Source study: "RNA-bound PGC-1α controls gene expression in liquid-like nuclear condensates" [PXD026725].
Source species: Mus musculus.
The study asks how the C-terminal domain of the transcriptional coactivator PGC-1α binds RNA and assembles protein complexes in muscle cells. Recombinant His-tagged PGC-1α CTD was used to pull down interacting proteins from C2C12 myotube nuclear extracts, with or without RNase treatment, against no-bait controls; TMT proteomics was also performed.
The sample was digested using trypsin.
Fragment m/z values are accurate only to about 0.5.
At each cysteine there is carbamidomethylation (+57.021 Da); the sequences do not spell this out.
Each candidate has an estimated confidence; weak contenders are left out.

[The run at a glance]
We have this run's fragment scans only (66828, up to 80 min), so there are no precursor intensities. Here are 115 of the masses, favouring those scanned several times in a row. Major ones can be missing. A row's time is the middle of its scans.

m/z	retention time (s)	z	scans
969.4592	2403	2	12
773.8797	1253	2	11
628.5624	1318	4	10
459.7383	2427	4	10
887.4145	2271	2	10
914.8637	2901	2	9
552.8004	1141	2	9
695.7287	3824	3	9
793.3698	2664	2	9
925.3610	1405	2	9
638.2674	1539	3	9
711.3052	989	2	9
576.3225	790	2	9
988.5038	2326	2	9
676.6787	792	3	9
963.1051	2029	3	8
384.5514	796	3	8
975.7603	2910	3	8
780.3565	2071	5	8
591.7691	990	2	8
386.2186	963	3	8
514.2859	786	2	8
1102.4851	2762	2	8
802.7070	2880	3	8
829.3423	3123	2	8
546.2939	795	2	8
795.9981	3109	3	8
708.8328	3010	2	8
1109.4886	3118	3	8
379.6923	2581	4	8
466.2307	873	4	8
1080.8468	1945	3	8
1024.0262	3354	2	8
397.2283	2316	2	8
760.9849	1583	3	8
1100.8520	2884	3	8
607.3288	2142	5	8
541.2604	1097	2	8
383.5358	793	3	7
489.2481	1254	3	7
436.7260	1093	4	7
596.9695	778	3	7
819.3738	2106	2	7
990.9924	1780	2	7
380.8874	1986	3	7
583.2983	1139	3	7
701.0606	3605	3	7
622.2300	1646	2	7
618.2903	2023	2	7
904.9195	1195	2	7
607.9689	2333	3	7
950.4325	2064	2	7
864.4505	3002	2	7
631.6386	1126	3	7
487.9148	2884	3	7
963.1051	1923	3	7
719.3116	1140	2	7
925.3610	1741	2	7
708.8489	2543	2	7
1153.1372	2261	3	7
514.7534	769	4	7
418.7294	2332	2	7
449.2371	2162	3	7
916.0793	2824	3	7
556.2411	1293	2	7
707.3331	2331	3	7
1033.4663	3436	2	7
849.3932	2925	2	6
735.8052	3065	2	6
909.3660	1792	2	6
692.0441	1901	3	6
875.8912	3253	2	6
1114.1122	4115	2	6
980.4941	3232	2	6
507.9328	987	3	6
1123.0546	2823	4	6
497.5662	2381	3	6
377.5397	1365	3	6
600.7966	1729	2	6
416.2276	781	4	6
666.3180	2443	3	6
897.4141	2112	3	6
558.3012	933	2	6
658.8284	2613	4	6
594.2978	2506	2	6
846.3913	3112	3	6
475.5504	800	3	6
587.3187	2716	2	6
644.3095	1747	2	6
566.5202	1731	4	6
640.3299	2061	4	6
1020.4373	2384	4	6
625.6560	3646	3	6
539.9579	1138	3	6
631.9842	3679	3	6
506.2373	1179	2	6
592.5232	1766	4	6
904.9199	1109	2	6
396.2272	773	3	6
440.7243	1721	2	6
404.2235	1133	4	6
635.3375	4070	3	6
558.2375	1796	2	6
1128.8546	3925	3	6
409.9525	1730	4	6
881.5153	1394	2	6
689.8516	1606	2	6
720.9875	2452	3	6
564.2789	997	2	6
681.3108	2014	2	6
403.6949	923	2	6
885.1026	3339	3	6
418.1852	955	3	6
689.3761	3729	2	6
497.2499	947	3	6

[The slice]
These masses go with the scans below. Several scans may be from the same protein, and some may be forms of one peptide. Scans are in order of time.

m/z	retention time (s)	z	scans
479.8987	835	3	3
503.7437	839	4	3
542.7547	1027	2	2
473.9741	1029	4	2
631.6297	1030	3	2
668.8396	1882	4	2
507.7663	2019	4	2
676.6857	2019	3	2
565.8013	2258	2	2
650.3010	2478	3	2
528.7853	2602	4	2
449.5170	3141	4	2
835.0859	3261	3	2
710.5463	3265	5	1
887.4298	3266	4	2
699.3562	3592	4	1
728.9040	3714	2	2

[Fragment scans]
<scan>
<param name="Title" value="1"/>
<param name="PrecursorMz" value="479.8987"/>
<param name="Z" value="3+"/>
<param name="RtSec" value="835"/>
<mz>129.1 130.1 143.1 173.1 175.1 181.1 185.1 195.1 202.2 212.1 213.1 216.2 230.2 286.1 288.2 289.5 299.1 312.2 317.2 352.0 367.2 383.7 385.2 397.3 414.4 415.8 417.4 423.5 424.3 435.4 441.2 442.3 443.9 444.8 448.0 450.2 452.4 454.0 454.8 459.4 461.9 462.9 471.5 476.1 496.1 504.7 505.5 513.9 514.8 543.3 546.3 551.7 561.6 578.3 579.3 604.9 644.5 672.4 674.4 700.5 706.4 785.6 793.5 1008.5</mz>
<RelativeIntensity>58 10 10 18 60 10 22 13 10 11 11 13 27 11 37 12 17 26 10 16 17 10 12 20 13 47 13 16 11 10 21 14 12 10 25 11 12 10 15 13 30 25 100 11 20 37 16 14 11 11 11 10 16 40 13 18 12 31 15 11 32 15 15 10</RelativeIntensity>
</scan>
Matched peaks:
175.1  y1 +R
312.2  y2 +H
441.2  y3 +E
578.3  y4 +H
706.4  y5 +K
793.5  y6 +S
397.3  y6²⁺
448.0  y7²⁺ +T
1008.5  y8 +N
504.7  y8²⁺
561.6  y9²⁺ +I
604.9  y10²⁺ +S
230.2  b2 +DN
317.2  b3 +S
212.1  b2-H2O
202.2  a2
299.1  b3-H2O or y7³⁺
579.3  y4 isotope
Best candidate: DNSINTSKHEHR
Confidence: 99%
Not ruled out: none

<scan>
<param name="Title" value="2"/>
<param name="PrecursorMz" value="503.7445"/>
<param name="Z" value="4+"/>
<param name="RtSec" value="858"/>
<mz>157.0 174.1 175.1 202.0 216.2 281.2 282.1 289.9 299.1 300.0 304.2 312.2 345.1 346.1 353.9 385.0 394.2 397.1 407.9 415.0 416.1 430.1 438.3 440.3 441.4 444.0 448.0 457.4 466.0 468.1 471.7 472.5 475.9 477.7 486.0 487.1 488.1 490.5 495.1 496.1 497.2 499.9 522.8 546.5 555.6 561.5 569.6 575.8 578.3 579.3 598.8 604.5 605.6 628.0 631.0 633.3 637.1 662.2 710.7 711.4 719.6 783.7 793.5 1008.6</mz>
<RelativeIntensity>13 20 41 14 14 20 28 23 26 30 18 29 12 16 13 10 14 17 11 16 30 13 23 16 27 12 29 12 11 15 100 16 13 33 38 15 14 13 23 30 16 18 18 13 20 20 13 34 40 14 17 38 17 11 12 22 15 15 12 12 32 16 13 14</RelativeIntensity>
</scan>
Against scan 1, this peptide measures about 574.27 Da heavier. Recurring here: scan 1's y1, y2, y3, y4, y6, y7²⁺, y8 and y9²⁺.
Matched peaks:
175.1  y1 +R
312.2  y2 +H
441.4  y3 +E
578.3  y4 +H
289.9  y4²⁺
353.9  y5²⁺ +K
793.5  y6 +S
448.0  y7²⁺ +T
1008.6  y8 +N
561.5  y9²⁺ +I
662.2  y11²⁺ +NS
719.6  y12²⁺ +D
783.7  y13²⁺ +K
604.5  y16³⁺ +SSA
202.0  b2 +NS
174.1  a2
579.3  y4 isotope
Best candidate: NSSSAKDNSINTSKHEHR
Confidence: 99%
Not ruled out: none

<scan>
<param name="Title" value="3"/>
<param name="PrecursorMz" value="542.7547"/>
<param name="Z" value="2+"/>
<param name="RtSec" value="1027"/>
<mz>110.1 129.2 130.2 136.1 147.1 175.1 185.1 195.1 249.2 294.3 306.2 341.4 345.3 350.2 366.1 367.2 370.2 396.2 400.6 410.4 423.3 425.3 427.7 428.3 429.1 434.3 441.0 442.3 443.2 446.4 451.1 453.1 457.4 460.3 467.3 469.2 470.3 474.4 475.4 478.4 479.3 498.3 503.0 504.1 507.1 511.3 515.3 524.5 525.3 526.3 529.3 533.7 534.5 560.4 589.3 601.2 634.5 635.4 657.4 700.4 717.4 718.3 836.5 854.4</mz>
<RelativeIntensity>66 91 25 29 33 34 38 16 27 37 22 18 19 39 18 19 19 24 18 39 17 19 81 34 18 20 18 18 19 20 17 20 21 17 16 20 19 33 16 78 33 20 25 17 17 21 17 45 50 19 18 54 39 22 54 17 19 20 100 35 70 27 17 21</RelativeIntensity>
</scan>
Matched peaks:
175.1  y1 +R
345.3  y3 +LG
474.4  y4 +E
589.3  y5 +D
717.4  y6 +Q
854.4  y7 +H
350.2  b3-H2O
427.7  y7²⁺ or b7²⁺
836.5  y7-H2O or b7-NH3
533.7  precursor-H2O²⁺
110.1  Imm-H
718.3  y6 isotope
Best candidate: ETHQDELGR
Confidence: 99%
Not ruled out: none

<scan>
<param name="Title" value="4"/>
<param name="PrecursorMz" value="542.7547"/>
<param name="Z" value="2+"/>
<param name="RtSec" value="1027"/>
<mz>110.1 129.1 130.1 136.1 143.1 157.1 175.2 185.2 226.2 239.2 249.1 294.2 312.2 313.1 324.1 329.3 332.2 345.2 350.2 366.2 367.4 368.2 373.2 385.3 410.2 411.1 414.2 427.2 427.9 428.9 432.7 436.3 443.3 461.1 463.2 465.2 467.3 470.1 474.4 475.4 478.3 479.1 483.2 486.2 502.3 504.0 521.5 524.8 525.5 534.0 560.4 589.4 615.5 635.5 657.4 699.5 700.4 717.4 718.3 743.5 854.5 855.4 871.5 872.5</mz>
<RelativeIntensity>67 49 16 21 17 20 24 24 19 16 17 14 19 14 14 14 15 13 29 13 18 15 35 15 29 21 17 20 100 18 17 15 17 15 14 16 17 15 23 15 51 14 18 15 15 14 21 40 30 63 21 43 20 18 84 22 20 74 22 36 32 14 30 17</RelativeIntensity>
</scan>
The same precursor as scan 3 and at about the same time. Shared peaks include scan 3's y1, y3, y4, y5, y6 and y7.
Matched peaks:
175.2  y1 +R
345.2  y3 +LG
474.4  y4 +E
589.4  y5 +D
717.4  y6 +Q
854.5  y7 +H
427.9  y7²⁺
368.2  b3 +ETH
350.2  b3-H2O
478.3  y8²⁺ or b4-H2O
534.0  precursor-H2O²⁺
110.1  Imm-H
718.3  y6 isotope
855.4  y7 isotope
Best candidate: ETHQDELGR
Confidence: 99%
Not ruled out: none

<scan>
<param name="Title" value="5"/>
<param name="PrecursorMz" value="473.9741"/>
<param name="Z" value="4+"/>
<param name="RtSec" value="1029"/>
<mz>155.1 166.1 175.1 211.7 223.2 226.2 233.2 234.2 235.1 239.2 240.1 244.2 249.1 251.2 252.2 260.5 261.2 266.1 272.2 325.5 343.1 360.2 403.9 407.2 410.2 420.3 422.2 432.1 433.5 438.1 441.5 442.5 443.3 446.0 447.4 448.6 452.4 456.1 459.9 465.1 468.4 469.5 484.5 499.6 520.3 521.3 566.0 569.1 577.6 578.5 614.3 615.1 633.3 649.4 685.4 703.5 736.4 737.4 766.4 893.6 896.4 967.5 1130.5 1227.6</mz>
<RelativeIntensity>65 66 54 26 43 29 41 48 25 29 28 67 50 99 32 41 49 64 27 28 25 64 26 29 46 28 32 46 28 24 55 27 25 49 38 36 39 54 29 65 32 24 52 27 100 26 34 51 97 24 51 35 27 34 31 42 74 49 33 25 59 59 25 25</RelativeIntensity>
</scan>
Matched peaks:
175.1  y1 +R
360.2  y3 +GK
520.3  y4 +C
649.4  y5 +E
325.5  y5²⁺
736.4  y6 +S
896.4  y7 +C
967.5  y8 +A
484.5  y8²⁺
1130.5  y9 +Y
566.0  y9²⁺
1227.6  y10 +P
614.3  y10²⁺
410.2  y10³⁺
251.2  b2 +IH
499.6  b9²⁺
233.2  b2-H2O
223.2  a2
521.3  y4 isotope
Best candidate: IHTGEKPYACSECGKR
Confidence: 99%
Not ruled out: none

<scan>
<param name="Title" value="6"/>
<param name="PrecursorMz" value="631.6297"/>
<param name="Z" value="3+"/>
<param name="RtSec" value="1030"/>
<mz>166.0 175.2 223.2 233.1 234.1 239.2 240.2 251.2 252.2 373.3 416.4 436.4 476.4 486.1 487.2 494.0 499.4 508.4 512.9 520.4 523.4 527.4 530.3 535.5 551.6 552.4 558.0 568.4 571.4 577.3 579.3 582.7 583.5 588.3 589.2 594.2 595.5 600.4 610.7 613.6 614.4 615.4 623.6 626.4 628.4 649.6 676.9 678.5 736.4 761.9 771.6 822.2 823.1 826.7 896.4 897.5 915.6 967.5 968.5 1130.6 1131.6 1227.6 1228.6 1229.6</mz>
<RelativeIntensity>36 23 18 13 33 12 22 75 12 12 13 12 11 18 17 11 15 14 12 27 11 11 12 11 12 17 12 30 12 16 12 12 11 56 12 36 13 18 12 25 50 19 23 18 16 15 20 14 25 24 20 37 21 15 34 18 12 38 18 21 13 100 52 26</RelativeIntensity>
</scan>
The same neutral mass as scan 5, in a different charge state and at about the same time. Shared peaks include that scan's y1, y4, y6, y7, y8, y9, y10 and y10²⁺.
Matched peaks:
175.2  y1 +R
520.4  y4 +CGK
736.4  y6 +SE
896.4  y7 +C
967.5  y8 +A
1130.6  y9 +Y
1227.6  y10 +P
614.4  y10²⁺
771.6  y13²⁺ +GEK
822.2  y14²⁺ +T
594.2  y15³⁺ +H
251.2  b2 +IH
499.4  b9²⁺
579.3  b10²⁺ +C
233.1  b2-H2O
678.5  y11²⁺ or b12-H2O²⁺
897.5  y7 isotope
968.5  y8 isotope
1131.6  y9 isotope
1228.6  y10 isotope
Best candidate: IHTGEKPYACSECGKR
Confidence: 99%
Not ruled out: none

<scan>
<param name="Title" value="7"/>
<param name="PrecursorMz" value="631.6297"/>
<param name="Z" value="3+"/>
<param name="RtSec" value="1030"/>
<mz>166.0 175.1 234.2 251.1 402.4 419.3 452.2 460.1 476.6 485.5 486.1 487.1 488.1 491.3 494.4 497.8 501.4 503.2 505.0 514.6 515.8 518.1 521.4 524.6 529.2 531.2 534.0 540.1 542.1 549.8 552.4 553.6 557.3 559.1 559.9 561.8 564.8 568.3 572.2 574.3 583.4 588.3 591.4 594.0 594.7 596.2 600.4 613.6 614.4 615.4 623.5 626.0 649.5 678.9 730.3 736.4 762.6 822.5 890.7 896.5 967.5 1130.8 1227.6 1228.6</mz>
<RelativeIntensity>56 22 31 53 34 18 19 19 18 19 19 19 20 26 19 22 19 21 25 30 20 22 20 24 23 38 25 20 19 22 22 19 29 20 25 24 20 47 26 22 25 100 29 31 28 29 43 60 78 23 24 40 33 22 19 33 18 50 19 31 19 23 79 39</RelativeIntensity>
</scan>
The same precursor as scan 6 and at about the same time. Shared peaks include that scan's b2, y1, y6, y7, y8, y10 and y10²⁺.
Matched peaks:
175.1  y1 +R
649.5  y5
736.4  y6 +S
896.5  y7 +C
967.5  y8 +A
1227.6  y10 +PY
614.4  y10²⁺
890.7  y15²⁺
251.1  b2 +IH
531.2  b14³⁺
762.6  y13-H2O²⁺
626.0  precursor-H2O³⁺
1228.6  y10 isotope
Best candidate: IHTGEKPYACSECGKR
Confidence: 99%
Not ruled out: none

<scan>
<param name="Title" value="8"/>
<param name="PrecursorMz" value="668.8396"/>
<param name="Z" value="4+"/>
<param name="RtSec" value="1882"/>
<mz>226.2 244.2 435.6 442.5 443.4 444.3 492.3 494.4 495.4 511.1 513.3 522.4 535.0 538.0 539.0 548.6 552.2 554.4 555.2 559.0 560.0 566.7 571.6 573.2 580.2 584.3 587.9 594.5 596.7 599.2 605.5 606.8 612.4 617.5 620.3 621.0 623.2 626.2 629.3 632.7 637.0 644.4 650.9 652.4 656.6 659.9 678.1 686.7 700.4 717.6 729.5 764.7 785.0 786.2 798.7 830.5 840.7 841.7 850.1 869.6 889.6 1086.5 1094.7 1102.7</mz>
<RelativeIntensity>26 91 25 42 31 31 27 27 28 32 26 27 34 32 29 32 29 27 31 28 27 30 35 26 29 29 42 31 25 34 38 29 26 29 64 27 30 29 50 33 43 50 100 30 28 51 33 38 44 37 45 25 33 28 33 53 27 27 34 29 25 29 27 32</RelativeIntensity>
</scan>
Matched peaks:
244.2  y2 +PK
830.5  y8
444.3  y9²⁺ +G
717.6  y15²⁺
629.3  b8
700.4  b9 +A
1102.7  b13
552.2  b13²⁺
620.3  b14²⁺ +H
850.1  b19²⁺
1094.7  b25²⁺
226.2  y2-H2O
869.6  y9-H2O
Best candidate: KAGGGGSNATTLSHPGFGTSGGSSNKLPK
Confidence: 90%
Not ruled out: none

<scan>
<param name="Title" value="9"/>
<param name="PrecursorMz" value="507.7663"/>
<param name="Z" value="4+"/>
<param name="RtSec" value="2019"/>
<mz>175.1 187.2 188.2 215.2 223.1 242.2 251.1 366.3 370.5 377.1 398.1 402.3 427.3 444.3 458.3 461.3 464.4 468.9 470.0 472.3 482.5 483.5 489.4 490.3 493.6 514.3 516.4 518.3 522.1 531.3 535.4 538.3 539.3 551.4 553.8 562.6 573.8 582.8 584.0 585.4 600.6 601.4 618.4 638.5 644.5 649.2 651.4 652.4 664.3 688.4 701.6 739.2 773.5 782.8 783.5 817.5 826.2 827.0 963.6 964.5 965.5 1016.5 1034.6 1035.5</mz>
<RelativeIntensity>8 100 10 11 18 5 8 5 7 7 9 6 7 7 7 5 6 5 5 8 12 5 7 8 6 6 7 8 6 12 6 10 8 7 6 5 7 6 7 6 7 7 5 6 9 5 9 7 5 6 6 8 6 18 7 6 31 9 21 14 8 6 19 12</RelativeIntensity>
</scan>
Matched peaks:
538.3  y5
651.4  y6 +L
963.6  y9 +PSK
482.5  y9²⁺
1034.6  y10 +A
638.5  y12²⁺ +LK
739.2  y14²⁺ +SN
782.8  y15²⁺ +S
215.2  b2 +TI
187.2  a2
826.2  y16²⁺ or b15²⁺
964.5  y9 isotope
1035.5  y10 isotope
Best candidate: TIYSSSNLKAPSKLCSGSK
Confidence: 99%
Not ruled out: none

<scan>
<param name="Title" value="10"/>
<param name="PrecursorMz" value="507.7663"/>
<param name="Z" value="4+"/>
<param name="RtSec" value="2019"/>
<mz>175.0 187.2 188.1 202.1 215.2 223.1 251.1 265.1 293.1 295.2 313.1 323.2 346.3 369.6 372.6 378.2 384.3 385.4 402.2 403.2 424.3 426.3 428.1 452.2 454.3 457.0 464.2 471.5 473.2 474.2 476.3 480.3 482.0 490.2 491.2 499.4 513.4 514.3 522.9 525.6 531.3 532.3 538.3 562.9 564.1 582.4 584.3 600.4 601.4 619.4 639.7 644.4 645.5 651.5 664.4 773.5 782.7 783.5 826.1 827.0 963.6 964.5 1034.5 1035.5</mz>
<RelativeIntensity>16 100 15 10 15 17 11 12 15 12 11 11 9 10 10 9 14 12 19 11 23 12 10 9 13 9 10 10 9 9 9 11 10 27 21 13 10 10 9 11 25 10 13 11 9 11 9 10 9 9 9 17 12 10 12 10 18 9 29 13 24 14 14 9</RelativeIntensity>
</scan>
The same precursor as scan 9 and at about the same time. Shared peaks include that scan's b2, y5, y6, y9, y10 and y15²⁺.
Matched peaks:
538.3  y5
651.5  y6 +L
963.6  y9 +PSK
1034.5  y10 +A
782.7  y15²⁺
215.2  b2 +TI
187.2  a2
378.2  y4 or b3
826.1  y16²⁺ or b15²⁺
964.5  y9 isotope
1035.5  y10 isotope
Best candidate: TIYSSSNLKAPSKLCSGSK
Confidence: 99%
Not ruled out: none

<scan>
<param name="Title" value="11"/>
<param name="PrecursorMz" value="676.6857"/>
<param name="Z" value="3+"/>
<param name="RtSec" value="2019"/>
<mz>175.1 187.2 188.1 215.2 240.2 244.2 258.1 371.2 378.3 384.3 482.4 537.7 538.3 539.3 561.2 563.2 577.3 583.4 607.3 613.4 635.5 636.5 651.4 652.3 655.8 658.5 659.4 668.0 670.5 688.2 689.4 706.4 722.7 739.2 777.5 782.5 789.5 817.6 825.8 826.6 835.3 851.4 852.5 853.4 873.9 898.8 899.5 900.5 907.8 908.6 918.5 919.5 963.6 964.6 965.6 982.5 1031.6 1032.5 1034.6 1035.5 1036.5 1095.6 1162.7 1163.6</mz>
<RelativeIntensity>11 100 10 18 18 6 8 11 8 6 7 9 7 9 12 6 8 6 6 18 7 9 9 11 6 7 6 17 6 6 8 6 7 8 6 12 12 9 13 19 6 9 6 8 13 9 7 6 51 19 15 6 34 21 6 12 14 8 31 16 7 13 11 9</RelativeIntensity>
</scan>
Same neutral mass as scan 9, at another charge and at about the same time. Recurring here: scan 9's b2, y5, y6, y9, y9²⁺, y10, y14²⁺ and y15²⁺.
Matched peaks:
538.3  y5
651.4  y6 +L
963.6  y9 +PSK
482.4  y9²⁺
1034.6  y10 +A
739.2  y14²⁺
782.5  y15²⁺ +S
907.8  y17²⁺ +YS
215.2  b2 +TI
689.4  b13²⁺
187.2  a2
825.8  y16²⁺ or b15²⁺
1162.7  y11 or b11
964.6  y9 isotope
1035.5  y10 isotope
Best candidate: TIYSSSNLKAPSKLCSGSK
Confidence: 99%
Not ruled out: none

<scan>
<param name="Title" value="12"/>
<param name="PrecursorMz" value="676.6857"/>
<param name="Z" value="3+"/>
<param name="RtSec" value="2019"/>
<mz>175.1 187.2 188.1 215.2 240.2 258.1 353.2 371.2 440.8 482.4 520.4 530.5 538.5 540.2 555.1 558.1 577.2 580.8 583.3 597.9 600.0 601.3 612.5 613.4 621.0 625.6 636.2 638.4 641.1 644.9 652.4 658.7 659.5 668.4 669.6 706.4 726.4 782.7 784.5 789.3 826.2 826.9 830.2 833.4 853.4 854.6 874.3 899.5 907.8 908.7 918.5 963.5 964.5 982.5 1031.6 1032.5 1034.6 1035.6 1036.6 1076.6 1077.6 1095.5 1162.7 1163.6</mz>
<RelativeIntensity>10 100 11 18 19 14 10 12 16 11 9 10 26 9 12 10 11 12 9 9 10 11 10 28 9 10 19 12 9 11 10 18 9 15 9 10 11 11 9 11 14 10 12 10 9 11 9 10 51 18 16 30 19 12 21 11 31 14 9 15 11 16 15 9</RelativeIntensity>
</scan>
The same precursor as scan 11 and at about the same time. Shared peaks include scan 11's b2, y9, y9²⁺, y10, y15²⁺ and y17²⁺.
Matched peaks:
963.5  y9
482.4  y9²⁺
1034.6  y10 +A
638.4  y12²⁺ +LK
782.7  y15²⁺ +SSN
907.8  y17²⁺ +YS
215.2  b2 +TI
625.6  b12²⁺
520.4  y5-H2O
187.2  a2
826.2  y16²⁺ or b15²⁺
1162.7  y11 or b11
964.5  y9 isotope
1035.6  y10 isotope
Best candidate: TIYSSSNLKAPSKLCSGSK
Confidence: 99%
Not ruled out: none

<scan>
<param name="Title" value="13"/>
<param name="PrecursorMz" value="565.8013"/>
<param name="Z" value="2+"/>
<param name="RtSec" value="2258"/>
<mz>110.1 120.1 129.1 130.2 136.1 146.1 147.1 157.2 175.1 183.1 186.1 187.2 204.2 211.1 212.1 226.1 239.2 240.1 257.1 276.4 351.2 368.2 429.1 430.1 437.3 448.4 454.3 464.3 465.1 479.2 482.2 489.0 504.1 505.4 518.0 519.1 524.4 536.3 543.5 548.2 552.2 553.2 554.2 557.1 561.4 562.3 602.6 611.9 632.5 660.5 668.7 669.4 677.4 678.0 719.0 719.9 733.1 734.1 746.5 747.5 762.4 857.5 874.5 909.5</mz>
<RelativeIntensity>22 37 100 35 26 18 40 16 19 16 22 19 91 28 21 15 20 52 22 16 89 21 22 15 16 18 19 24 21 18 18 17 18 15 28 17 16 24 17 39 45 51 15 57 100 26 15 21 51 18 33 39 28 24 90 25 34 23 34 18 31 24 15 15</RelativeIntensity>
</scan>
Matched peaks:
147.1  y1 +K
204.2  y2 +G
351.2  y3 +F
464.3  y4 +L
561.4  y5 +P
632.5  y6 +A
746.5  y7 +N
874.5  y8 +Q
257.1  b2 +QQ
129.1  y1-H2O
186.1  y2-H2O
857.5  y8-NH3
239.2  b2-H2O
240.1  b2-NH3
368.2  b3-NH3
482.2  b4-NH3
552.2  b5-H2O
553.2  b5-NH3
762.4  b7-H2O
909.5  b8-H2O
557.1  precursor-H2O²⁺
120.1  Imm-F
554.2  b5-NH3 isotope
562.3  y5 isotope
747.5  y7 isotope
Best candidate: QQQNAPLFGK
Confidence: 99%
Not ruled out: none

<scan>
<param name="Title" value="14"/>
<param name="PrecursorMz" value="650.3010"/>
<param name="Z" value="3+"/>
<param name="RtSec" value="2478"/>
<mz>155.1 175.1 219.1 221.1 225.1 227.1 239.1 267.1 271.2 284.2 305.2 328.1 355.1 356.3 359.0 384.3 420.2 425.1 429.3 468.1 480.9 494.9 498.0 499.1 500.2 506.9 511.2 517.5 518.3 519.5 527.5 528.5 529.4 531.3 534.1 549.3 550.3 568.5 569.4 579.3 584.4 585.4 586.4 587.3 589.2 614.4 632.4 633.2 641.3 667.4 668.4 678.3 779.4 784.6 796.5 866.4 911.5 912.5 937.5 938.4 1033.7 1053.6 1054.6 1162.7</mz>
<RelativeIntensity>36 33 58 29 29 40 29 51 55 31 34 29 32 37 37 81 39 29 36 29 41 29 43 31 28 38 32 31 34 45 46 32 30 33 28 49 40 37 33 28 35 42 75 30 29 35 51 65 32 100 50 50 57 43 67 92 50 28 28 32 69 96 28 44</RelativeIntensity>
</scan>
Matched peaks:
305.2  y3 +ASK
420.2  y4 +D
549.3  y5 +E
678.3  y6 +E
779.4  y7 +T
866.4  y8 +S
937.5  y9 +A
271.2  b2 +NR
384.3  b3 +L
667.4  b5 +PW
796.5  b6 +E
911.5  b7 +D
506.9  b8²⁺ +T
356.3  a3
425.1  y8-NH3²⁺ or y8-H2O²⁺
668.4  b5 isotope
912.5  b7 isotope
Best candidate: NRLPWEDTASTEEDASK
Confidence: 99%
Not ruled out: none

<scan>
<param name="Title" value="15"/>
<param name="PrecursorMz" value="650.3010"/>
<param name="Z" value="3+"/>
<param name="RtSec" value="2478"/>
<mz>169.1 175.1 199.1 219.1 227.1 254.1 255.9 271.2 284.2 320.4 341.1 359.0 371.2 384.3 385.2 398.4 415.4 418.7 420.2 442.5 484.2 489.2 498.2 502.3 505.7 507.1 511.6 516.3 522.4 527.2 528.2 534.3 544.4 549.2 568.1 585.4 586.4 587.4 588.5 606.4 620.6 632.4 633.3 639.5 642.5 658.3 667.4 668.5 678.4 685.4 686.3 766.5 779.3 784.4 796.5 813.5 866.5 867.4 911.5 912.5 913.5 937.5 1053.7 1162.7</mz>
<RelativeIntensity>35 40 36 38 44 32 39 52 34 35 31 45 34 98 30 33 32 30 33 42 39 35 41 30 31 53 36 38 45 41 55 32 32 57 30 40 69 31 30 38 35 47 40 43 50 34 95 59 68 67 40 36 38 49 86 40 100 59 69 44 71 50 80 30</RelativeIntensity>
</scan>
The same precursor as scan 14 and at about the same time. Shared peaks include scan 14's b7, b8²⁺, y4, y5, y6, y7, y8 and y9.
Matched peaks:
420.2  y4
549.2  y5 +E
678.4  y6 +E
779.3  y7 +T
866.5  y8 +S
937.5  y9 +A
271.2  b2 +NR
384.3  b3 +L
667.4  b5 +PW
796.5  b6 +E
911.5  b7 +D
507.1  b8²⁺ +T
568.1  y11-H2O²⁺
385.2  b3 isotope
867.4  y8 isotope
912.5  b7 isotope
Best candidate: NRLPWEDTASTEEDASK
Confidence: 99%
Not ruled out: none

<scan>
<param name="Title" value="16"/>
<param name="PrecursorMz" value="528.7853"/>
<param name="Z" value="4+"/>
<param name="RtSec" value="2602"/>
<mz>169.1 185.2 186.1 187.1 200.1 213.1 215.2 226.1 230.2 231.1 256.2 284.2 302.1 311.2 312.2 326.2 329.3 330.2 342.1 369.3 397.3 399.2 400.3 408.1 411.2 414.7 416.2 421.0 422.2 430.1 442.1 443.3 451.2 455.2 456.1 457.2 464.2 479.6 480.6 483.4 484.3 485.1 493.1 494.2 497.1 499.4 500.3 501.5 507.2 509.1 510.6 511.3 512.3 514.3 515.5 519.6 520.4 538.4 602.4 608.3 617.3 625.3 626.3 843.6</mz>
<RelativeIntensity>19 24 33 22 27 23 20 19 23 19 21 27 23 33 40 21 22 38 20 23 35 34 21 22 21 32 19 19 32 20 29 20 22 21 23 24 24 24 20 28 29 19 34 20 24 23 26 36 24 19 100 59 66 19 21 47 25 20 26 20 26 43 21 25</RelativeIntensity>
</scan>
Matched peaks:
284.2  y2 +HK
397.3  y3 +L
512.3  y4 +D
625.3  y5 +L
230.2  b2 +TK
330.2  b6²⁺
515.5  b9²⁺ +KEL
608.3  y5-NH3
626.3  y5 isotope
Best candidate: TKTEAQKELLDTELDLHK
Confidence: 99%
Not ruled out: none

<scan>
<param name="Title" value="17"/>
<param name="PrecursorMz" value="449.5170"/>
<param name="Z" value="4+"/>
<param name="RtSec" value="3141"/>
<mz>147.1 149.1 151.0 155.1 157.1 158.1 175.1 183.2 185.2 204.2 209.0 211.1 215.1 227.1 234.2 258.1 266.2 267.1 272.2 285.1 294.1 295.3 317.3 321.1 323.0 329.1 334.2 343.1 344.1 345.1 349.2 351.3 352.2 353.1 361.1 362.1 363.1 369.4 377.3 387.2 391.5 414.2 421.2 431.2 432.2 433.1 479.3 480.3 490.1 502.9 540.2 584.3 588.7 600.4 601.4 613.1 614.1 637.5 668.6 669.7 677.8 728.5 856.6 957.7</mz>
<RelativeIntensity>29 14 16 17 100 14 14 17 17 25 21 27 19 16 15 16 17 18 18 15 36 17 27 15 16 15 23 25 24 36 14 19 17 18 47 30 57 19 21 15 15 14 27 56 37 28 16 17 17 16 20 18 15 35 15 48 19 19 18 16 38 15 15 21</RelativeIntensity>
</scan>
Matched peaks:
147.1  y1 +K
204.2  y2 +G
317.3  y3 +L
600.4  y5 +PW
728.5  y6 +K
856.6  y7 +K
957.7  y8 +T
479.3  y8²⁺
613.1  y11²⁺ +GPL
677.8  y12²⁺ +E
185.2  b2 +AI
272.2  b3 +S
363.1  b8²⁺
157.1  a2
601.4  y5 isotope
Best candidate: AISGLEGPLTKKPWLGK
Confidence: 99%
Not ruled out: none

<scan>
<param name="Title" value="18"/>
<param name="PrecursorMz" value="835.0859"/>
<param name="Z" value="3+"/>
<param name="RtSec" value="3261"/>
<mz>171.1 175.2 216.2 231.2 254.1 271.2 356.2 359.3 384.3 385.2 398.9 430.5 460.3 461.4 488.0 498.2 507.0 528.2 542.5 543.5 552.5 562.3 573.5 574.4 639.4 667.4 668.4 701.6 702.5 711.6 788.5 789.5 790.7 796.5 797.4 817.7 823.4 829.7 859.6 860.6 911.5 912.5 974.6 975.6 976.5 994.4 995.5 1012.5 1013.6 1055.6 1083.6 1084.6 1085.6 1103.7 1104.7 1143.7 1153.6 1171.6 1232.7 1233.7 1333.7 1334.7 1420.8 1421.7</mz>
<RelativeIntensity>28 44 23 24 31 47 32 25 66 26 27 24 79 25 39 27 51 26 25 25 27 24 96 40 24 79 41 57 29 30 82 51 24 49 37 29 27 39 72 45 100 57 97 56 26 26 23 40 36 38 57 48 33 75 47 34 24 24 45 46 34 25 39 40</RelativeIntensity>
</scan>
Compared with scan 14, this peptide measures about 554.35 Da heavier. The peaks in common include that scan's b2, b3, b6, b7 and b8²⁺. Moved by the same mass: that scan's y3 to 859.6 (y8 here), y4 to 974.6 (y9 here), y5 to 1103.7 (y10 here), y6 to 1232.7 (y11 here), y7 to 1333.7 (y12 here).
Matched peaks:
175.2  y1 +R
359.3  y3 +AL
460.3  y4 +T
573.5  y5 +L
701.6  y6 +K
788.5  y7 +S
859.6  y8 +A
430.5  y8²⁺
974.6  y9 +D
488.0  y9²⁺
1103.7  y10 +E
552.5  y10²⁺
1232.7  y11 +E
1333.7  y12 +T
1420.8  y13 +S
498.2  y14³⁺ +A
271.2  b2 +NR
384.3  b3 +L
796.5  b6 +PWE
398.9  b6²⁺
911.5  b7 +D
1012.5  b8 +T
507.0  b8²⁺
1083.6  b9 +A
542.5  b9²⁺
254.1  b2-NH3
994.4  b8-H2O
1153.6  b10-NH3
356.2  a3
639.4  a5
667.4  b5 or y12²⁺
461.4  y4 isotope
574.4  y5 isotope
702.5  y6 isotope
789.5  y7 isotope
860.6  y8 isotope
912.5  b7 isotope
975.6  y9 isotope
1084.6  b9 isotope
1104.7  y10 isotope
1334.7  y12 isotope
1421.7  y13 isotope
Best candidate: NRLPWEDTASTEEDASKLTALR
Confidence: 99%
Not ruled out: none

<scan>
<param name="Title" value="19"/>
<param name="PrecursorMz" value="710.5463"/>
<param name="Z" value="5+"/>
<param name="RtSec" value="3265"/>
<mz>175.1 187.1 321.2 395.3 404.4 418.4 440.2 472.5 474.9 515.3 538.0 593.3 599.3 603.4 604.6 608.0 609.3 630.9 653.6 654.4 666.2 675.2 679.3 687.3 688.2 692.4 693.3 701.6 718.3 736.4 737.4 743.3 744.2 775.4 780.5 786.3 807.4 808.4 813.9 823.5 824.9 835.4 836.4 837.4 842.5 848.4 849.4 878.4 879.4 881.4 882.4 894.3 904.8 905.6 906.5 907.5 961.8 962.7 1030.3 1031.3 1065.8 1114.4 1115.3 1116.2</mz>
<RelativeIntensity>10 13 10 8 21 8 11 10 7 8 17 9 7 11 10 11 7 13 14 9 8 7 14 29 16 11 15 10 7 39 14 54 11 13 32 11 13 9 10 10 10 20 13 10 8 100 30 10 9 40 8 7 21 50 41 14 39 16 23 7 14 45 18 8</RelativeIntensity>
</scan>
Matched peaks:
175.1  y1 +R
515.3  y4 +ALR
538.0  y10²⁺
630.9  y12²⁺ +GE
775.4  y14²⁺ +EC
961.8  y17²⁺ +ICV
1030.3  y18²⁺ +H
687.3  y18³⁺
1065.8  y19²⁺ +A
1114.4  y20²⁺ +P
743.3  y20³⁺
786.3  y21³⁺ +E
848.4  y23³⁺ +GE
881.4  y24³⁺ +V
679.3  b7
736.4  b8 +G
835.4  b9 +V
418.4  b9²⁺
718.3  b8-H2O
807.4  a9
878.4  a10
737.4  b8 isotope
836.4  b9 isotope
Best candidate: AQHGDGLGVAVGEEPAHICVECGEGFVQGAALRR selected as M+2
Confidence: 99%
Not ruled out: none

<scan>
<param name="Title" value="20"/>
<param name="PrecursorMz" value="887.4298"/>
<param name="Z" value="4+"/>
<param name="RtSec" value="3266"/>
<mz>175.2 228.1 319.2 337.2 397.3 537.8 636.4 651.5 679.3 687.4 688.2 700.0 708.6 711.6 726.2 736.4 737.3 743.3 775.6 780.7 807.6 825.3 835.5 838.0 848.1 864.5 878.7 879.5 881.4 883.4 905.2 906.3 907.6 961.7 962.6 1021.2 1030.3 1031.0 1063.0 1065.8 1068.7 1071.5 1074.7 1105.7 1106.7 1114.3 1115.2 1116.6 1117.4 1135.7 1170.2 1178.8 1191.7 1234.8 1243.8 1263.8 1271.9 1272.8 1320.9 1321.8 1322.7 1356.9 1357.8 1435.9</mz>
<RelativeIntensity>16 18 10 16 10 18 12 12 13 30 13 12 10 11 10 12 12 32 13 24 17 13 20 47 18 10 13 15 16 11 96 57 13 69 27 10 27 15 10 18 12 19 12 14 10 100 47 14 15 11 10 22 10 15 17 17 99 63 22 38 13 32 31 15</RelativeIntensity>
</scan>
Matched peaks:
175.2  y1 +R
1074.7  y10
775.6  y14²⁺
961.7  y17²⁺ +ICV
1030.3  y18²⁺ +H
687.4  y18³⁺
1065.8  y19²⁺ +A
1114.3  y20²⁺ +P
743.3  y20³⁺
1178.8  y21²⁺ +E
1271.9  y23²⁺ +GE
881.4  y24³⁺ +V
1356.9  y25²⁺ +A
337.2  b3 +AQH
679.3  b7
736.4  b8 +G
835.5  b9 +V
1191.7  b13
1021.2  y18-H2O²⁺
319.2  b3-H2O
825.3  b24³⁺ or y15²⁺
905.2  y25³⁺ or y16²⁺
883.4  precursor-H2O⁴⁺
Best candidate: AQHGDGLGVAVGEEPAHICVECGEGFVQGAALRR
Confidence: 99%
Not ruled out: none

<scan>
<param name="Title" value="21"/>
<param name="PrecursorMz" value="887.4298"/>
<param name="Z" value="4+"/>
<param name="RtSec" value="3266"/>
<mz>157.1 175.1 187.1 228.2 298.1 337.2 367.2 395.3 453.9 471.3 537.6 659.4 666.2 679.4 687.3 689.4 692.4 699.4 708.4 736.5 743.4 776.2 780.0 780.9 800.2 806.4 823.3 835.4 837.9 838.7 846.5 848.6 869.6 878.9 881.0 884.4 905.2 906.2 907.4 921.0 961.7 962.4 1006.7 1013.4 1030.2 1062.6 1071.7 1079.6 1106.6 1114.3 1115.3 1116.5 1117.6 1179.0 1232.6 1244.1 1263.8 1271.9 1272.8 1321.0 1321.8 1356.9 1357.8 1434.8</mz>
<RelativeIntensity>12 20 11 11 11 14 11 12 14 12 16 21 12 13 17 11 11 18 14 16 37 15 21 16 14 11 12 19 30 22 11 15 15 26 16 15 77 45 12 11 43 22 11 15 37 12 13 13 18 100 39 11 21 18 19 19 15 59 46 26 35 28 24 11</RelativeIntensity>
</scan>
Same precursor as scan 20 and at about the same time. Shared peaks include that scan's y17²⁺, y18²⁺, y18³⁺, y20²⁺, y20³⁺, y21²⁺, y23²⁺ and y25²⁺.
Matched peaks:
175.1  y1 +R
961.7  y17²⁺
1030.2  y18²⁺ +H
687.3  y18³⁺
1114.3  y20²⁺ +PA
743.4  y20³⁺
1179.0  y21²⁺ +E
1271.9  y23²⁺ +GE
1321.0  y24²⁺ +V
1356.9  y25²⁺ +A
1434.8  y27²⁺ +GV
337.2  b3 +AQH
679.4  b7
736.5  b8 +G
835.4  b9 +V
453.9  b10²⁺ +A
1062.6  b12 +VG
157.1  y1-H2O
708.4  a8
905.2  y16²⁺ or y25³⁺
Best candidate: AQHGDGLGVAVGEEPAHICVECGEGFVQGAALRR
Confidence: 99%
Not ruled out: none

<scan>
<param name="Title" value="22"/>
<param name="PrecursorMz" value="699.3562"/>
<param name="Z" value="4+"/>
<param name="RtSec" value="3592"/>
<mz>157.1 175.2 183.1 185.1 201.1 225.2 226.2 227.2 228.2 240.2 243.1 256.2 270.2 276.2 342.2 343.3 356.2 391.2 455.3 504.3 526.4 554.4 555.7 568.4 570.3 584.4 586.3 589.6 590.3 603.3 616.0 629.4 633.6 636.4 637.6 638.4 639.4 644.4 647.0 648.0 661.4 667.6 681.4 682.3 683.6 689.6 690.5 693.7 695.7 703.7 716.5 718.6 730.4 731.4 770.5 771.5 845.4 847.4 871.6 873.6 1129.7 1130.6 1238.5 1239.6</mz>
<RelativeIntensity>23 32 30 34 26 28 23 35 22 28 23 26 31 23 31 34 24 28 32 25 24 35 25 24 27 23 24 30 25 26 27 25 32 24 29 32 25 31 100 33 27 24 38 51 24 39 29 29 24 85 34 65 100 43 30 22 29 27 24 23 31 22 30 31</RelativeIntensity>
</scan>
Matched peaks:
276.2  y2 +EK
391.2  y3 +D
504.3  y4 +I
633.6  y5 +E
730.4  y6 +P
845.4  y7 +D
1129.7  y10 +GNL
554.4  b11²⁺
647.0  b13²⁺ +AN
703.7  b14²⁺ +I
731.4  y6 isotope
1130.6  y10 isotope
Best candidate: ASAHNKNLDVGANIFIGNLDPEIDEK
Confidence: 90%
Not ruled out: none

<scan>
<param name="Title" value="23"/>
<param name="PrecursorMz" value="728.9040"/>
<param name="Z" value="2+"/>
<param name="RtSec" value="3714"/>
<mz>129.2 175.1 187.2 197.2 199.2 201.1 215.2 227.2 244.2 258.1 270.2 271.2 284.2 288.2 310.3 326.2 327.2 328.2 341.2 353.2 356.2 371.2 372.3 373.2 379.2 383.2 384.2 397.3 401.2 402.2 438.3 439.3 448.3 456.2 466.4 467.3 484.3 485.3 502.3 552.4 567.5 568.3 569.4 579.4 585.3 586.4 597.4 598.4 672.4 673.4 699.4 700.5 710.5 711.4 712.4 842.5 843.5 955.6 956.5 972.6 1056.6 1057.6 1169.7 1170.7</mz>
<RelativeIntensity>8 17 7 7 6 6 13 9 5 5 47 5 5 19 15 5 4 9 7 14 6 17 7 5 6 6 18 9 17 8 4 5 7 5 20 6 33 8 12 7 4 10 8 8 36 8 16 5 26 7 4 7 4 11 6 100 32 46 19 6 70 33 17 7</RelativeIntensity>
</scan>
Matched peaks:
585.3  y5
672.4  y6 +S
842.5  y8 +LG
955.6  y9 +I
1056.6  y10 +T
1169.7  y11 +L
288.2  b3 +SSL
502.3  b5 +LT
568.3  y5-NH3
711.4  y7-H2O
270.2  b3-H2O
484.3  b5-H2O
597.4  b6-H2O
710.5  b7-H2O
700.5  a7
175.1  y1 or b2
384.2  y3-NH3 or b4-NH3
401.2  y3 or b4
485.3  b5-H2O isotope
586.4  y5 isotope
673.4  y6 isotope
843.5  y8 isotope
956.5  y9 isotope
1057.6  y10 isotope
1170.7  y11 isotope
Best candidate: SSLLTILGSPSPER
Confidence: 99%
Not ruled out: none

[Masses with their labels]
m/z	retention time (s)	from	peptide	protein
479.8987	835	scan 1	DNSINTSKHEHR	Vcan
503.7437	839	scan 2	NSSSAKDNSINTSKHEHR	Vcan
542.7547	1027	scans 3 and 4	ETHQDELGR	Ccdc102a
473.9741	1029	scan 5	IHTGEKPYACSECGKR	Znf787
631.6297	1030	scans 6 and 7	IHTGEKPYACSECGKR	Znf787
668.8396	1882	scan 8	KAGGGGSNATTLSHPGFGTSGGSSNKLPK	Brd2
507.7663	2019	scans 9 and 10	TIYSSSNLKAPSKLCSGSK	Rbm27
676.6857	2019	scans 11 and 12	TIYSSSNLKAPSKLCSGSK	Rbm27
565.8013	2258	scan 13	QQQNAPLFGK	Ccdc102a
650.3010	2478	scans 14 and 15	NRLPWEDTASTEEDASK	Ccdc102a
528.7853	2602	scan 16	TKTEAQKELLDTELDLHK	Rbm27
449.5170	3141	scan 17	AISGLEGPLTKKPWLGK	Rbm27
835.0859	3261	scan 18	NRLPWEDTASTEEDASKLTALR	Ccdc102a
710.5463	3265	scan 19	AQHGDGLGVAVGEEPAHICVECGEGFVQGAALRR selected as M+2	Znf787
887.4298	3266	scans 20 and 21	AQHGDGLGVAVGEEPAHICVECGEGFVQGAALRR	Znf787
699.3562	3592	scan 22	ASAHNKNLDVGANIFIGNLDPEIDEK	Sf3b4
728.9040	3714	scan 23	SSLLTILGSPSPER	Ccdc102a

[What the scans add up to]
- Scans 1 and 2: 2 peptides of Versican core protein (Vcan, Q62059). These scans cover residues 3331-3348 of its 3357 residues.
- Scans 3, 4, 13, 14, 15, 18 and 23: 5 peptides of Coiled-coil domain-containing protein 102A (Ccdc102a, Q3TMW1). These scans cover residues 18-31, 234-255, 312-320 and 511-520 of its 549 residues.
- Scans 5, 6, 7, 19, 20 and 21: 2 peptides of Zinc finger protein 787 (Znf787, Q8BIF9). These scans cover residues 115-130 and 301-334 of its 381 residues.
- Scans 9, 10, 11, 12, 16 and 17: 3 peptides of RNA-binding protein 27 (Rbm27, Q5SFM8). These scans cover residues 564-580, 788-806 and 895-912 of its 1060 residues.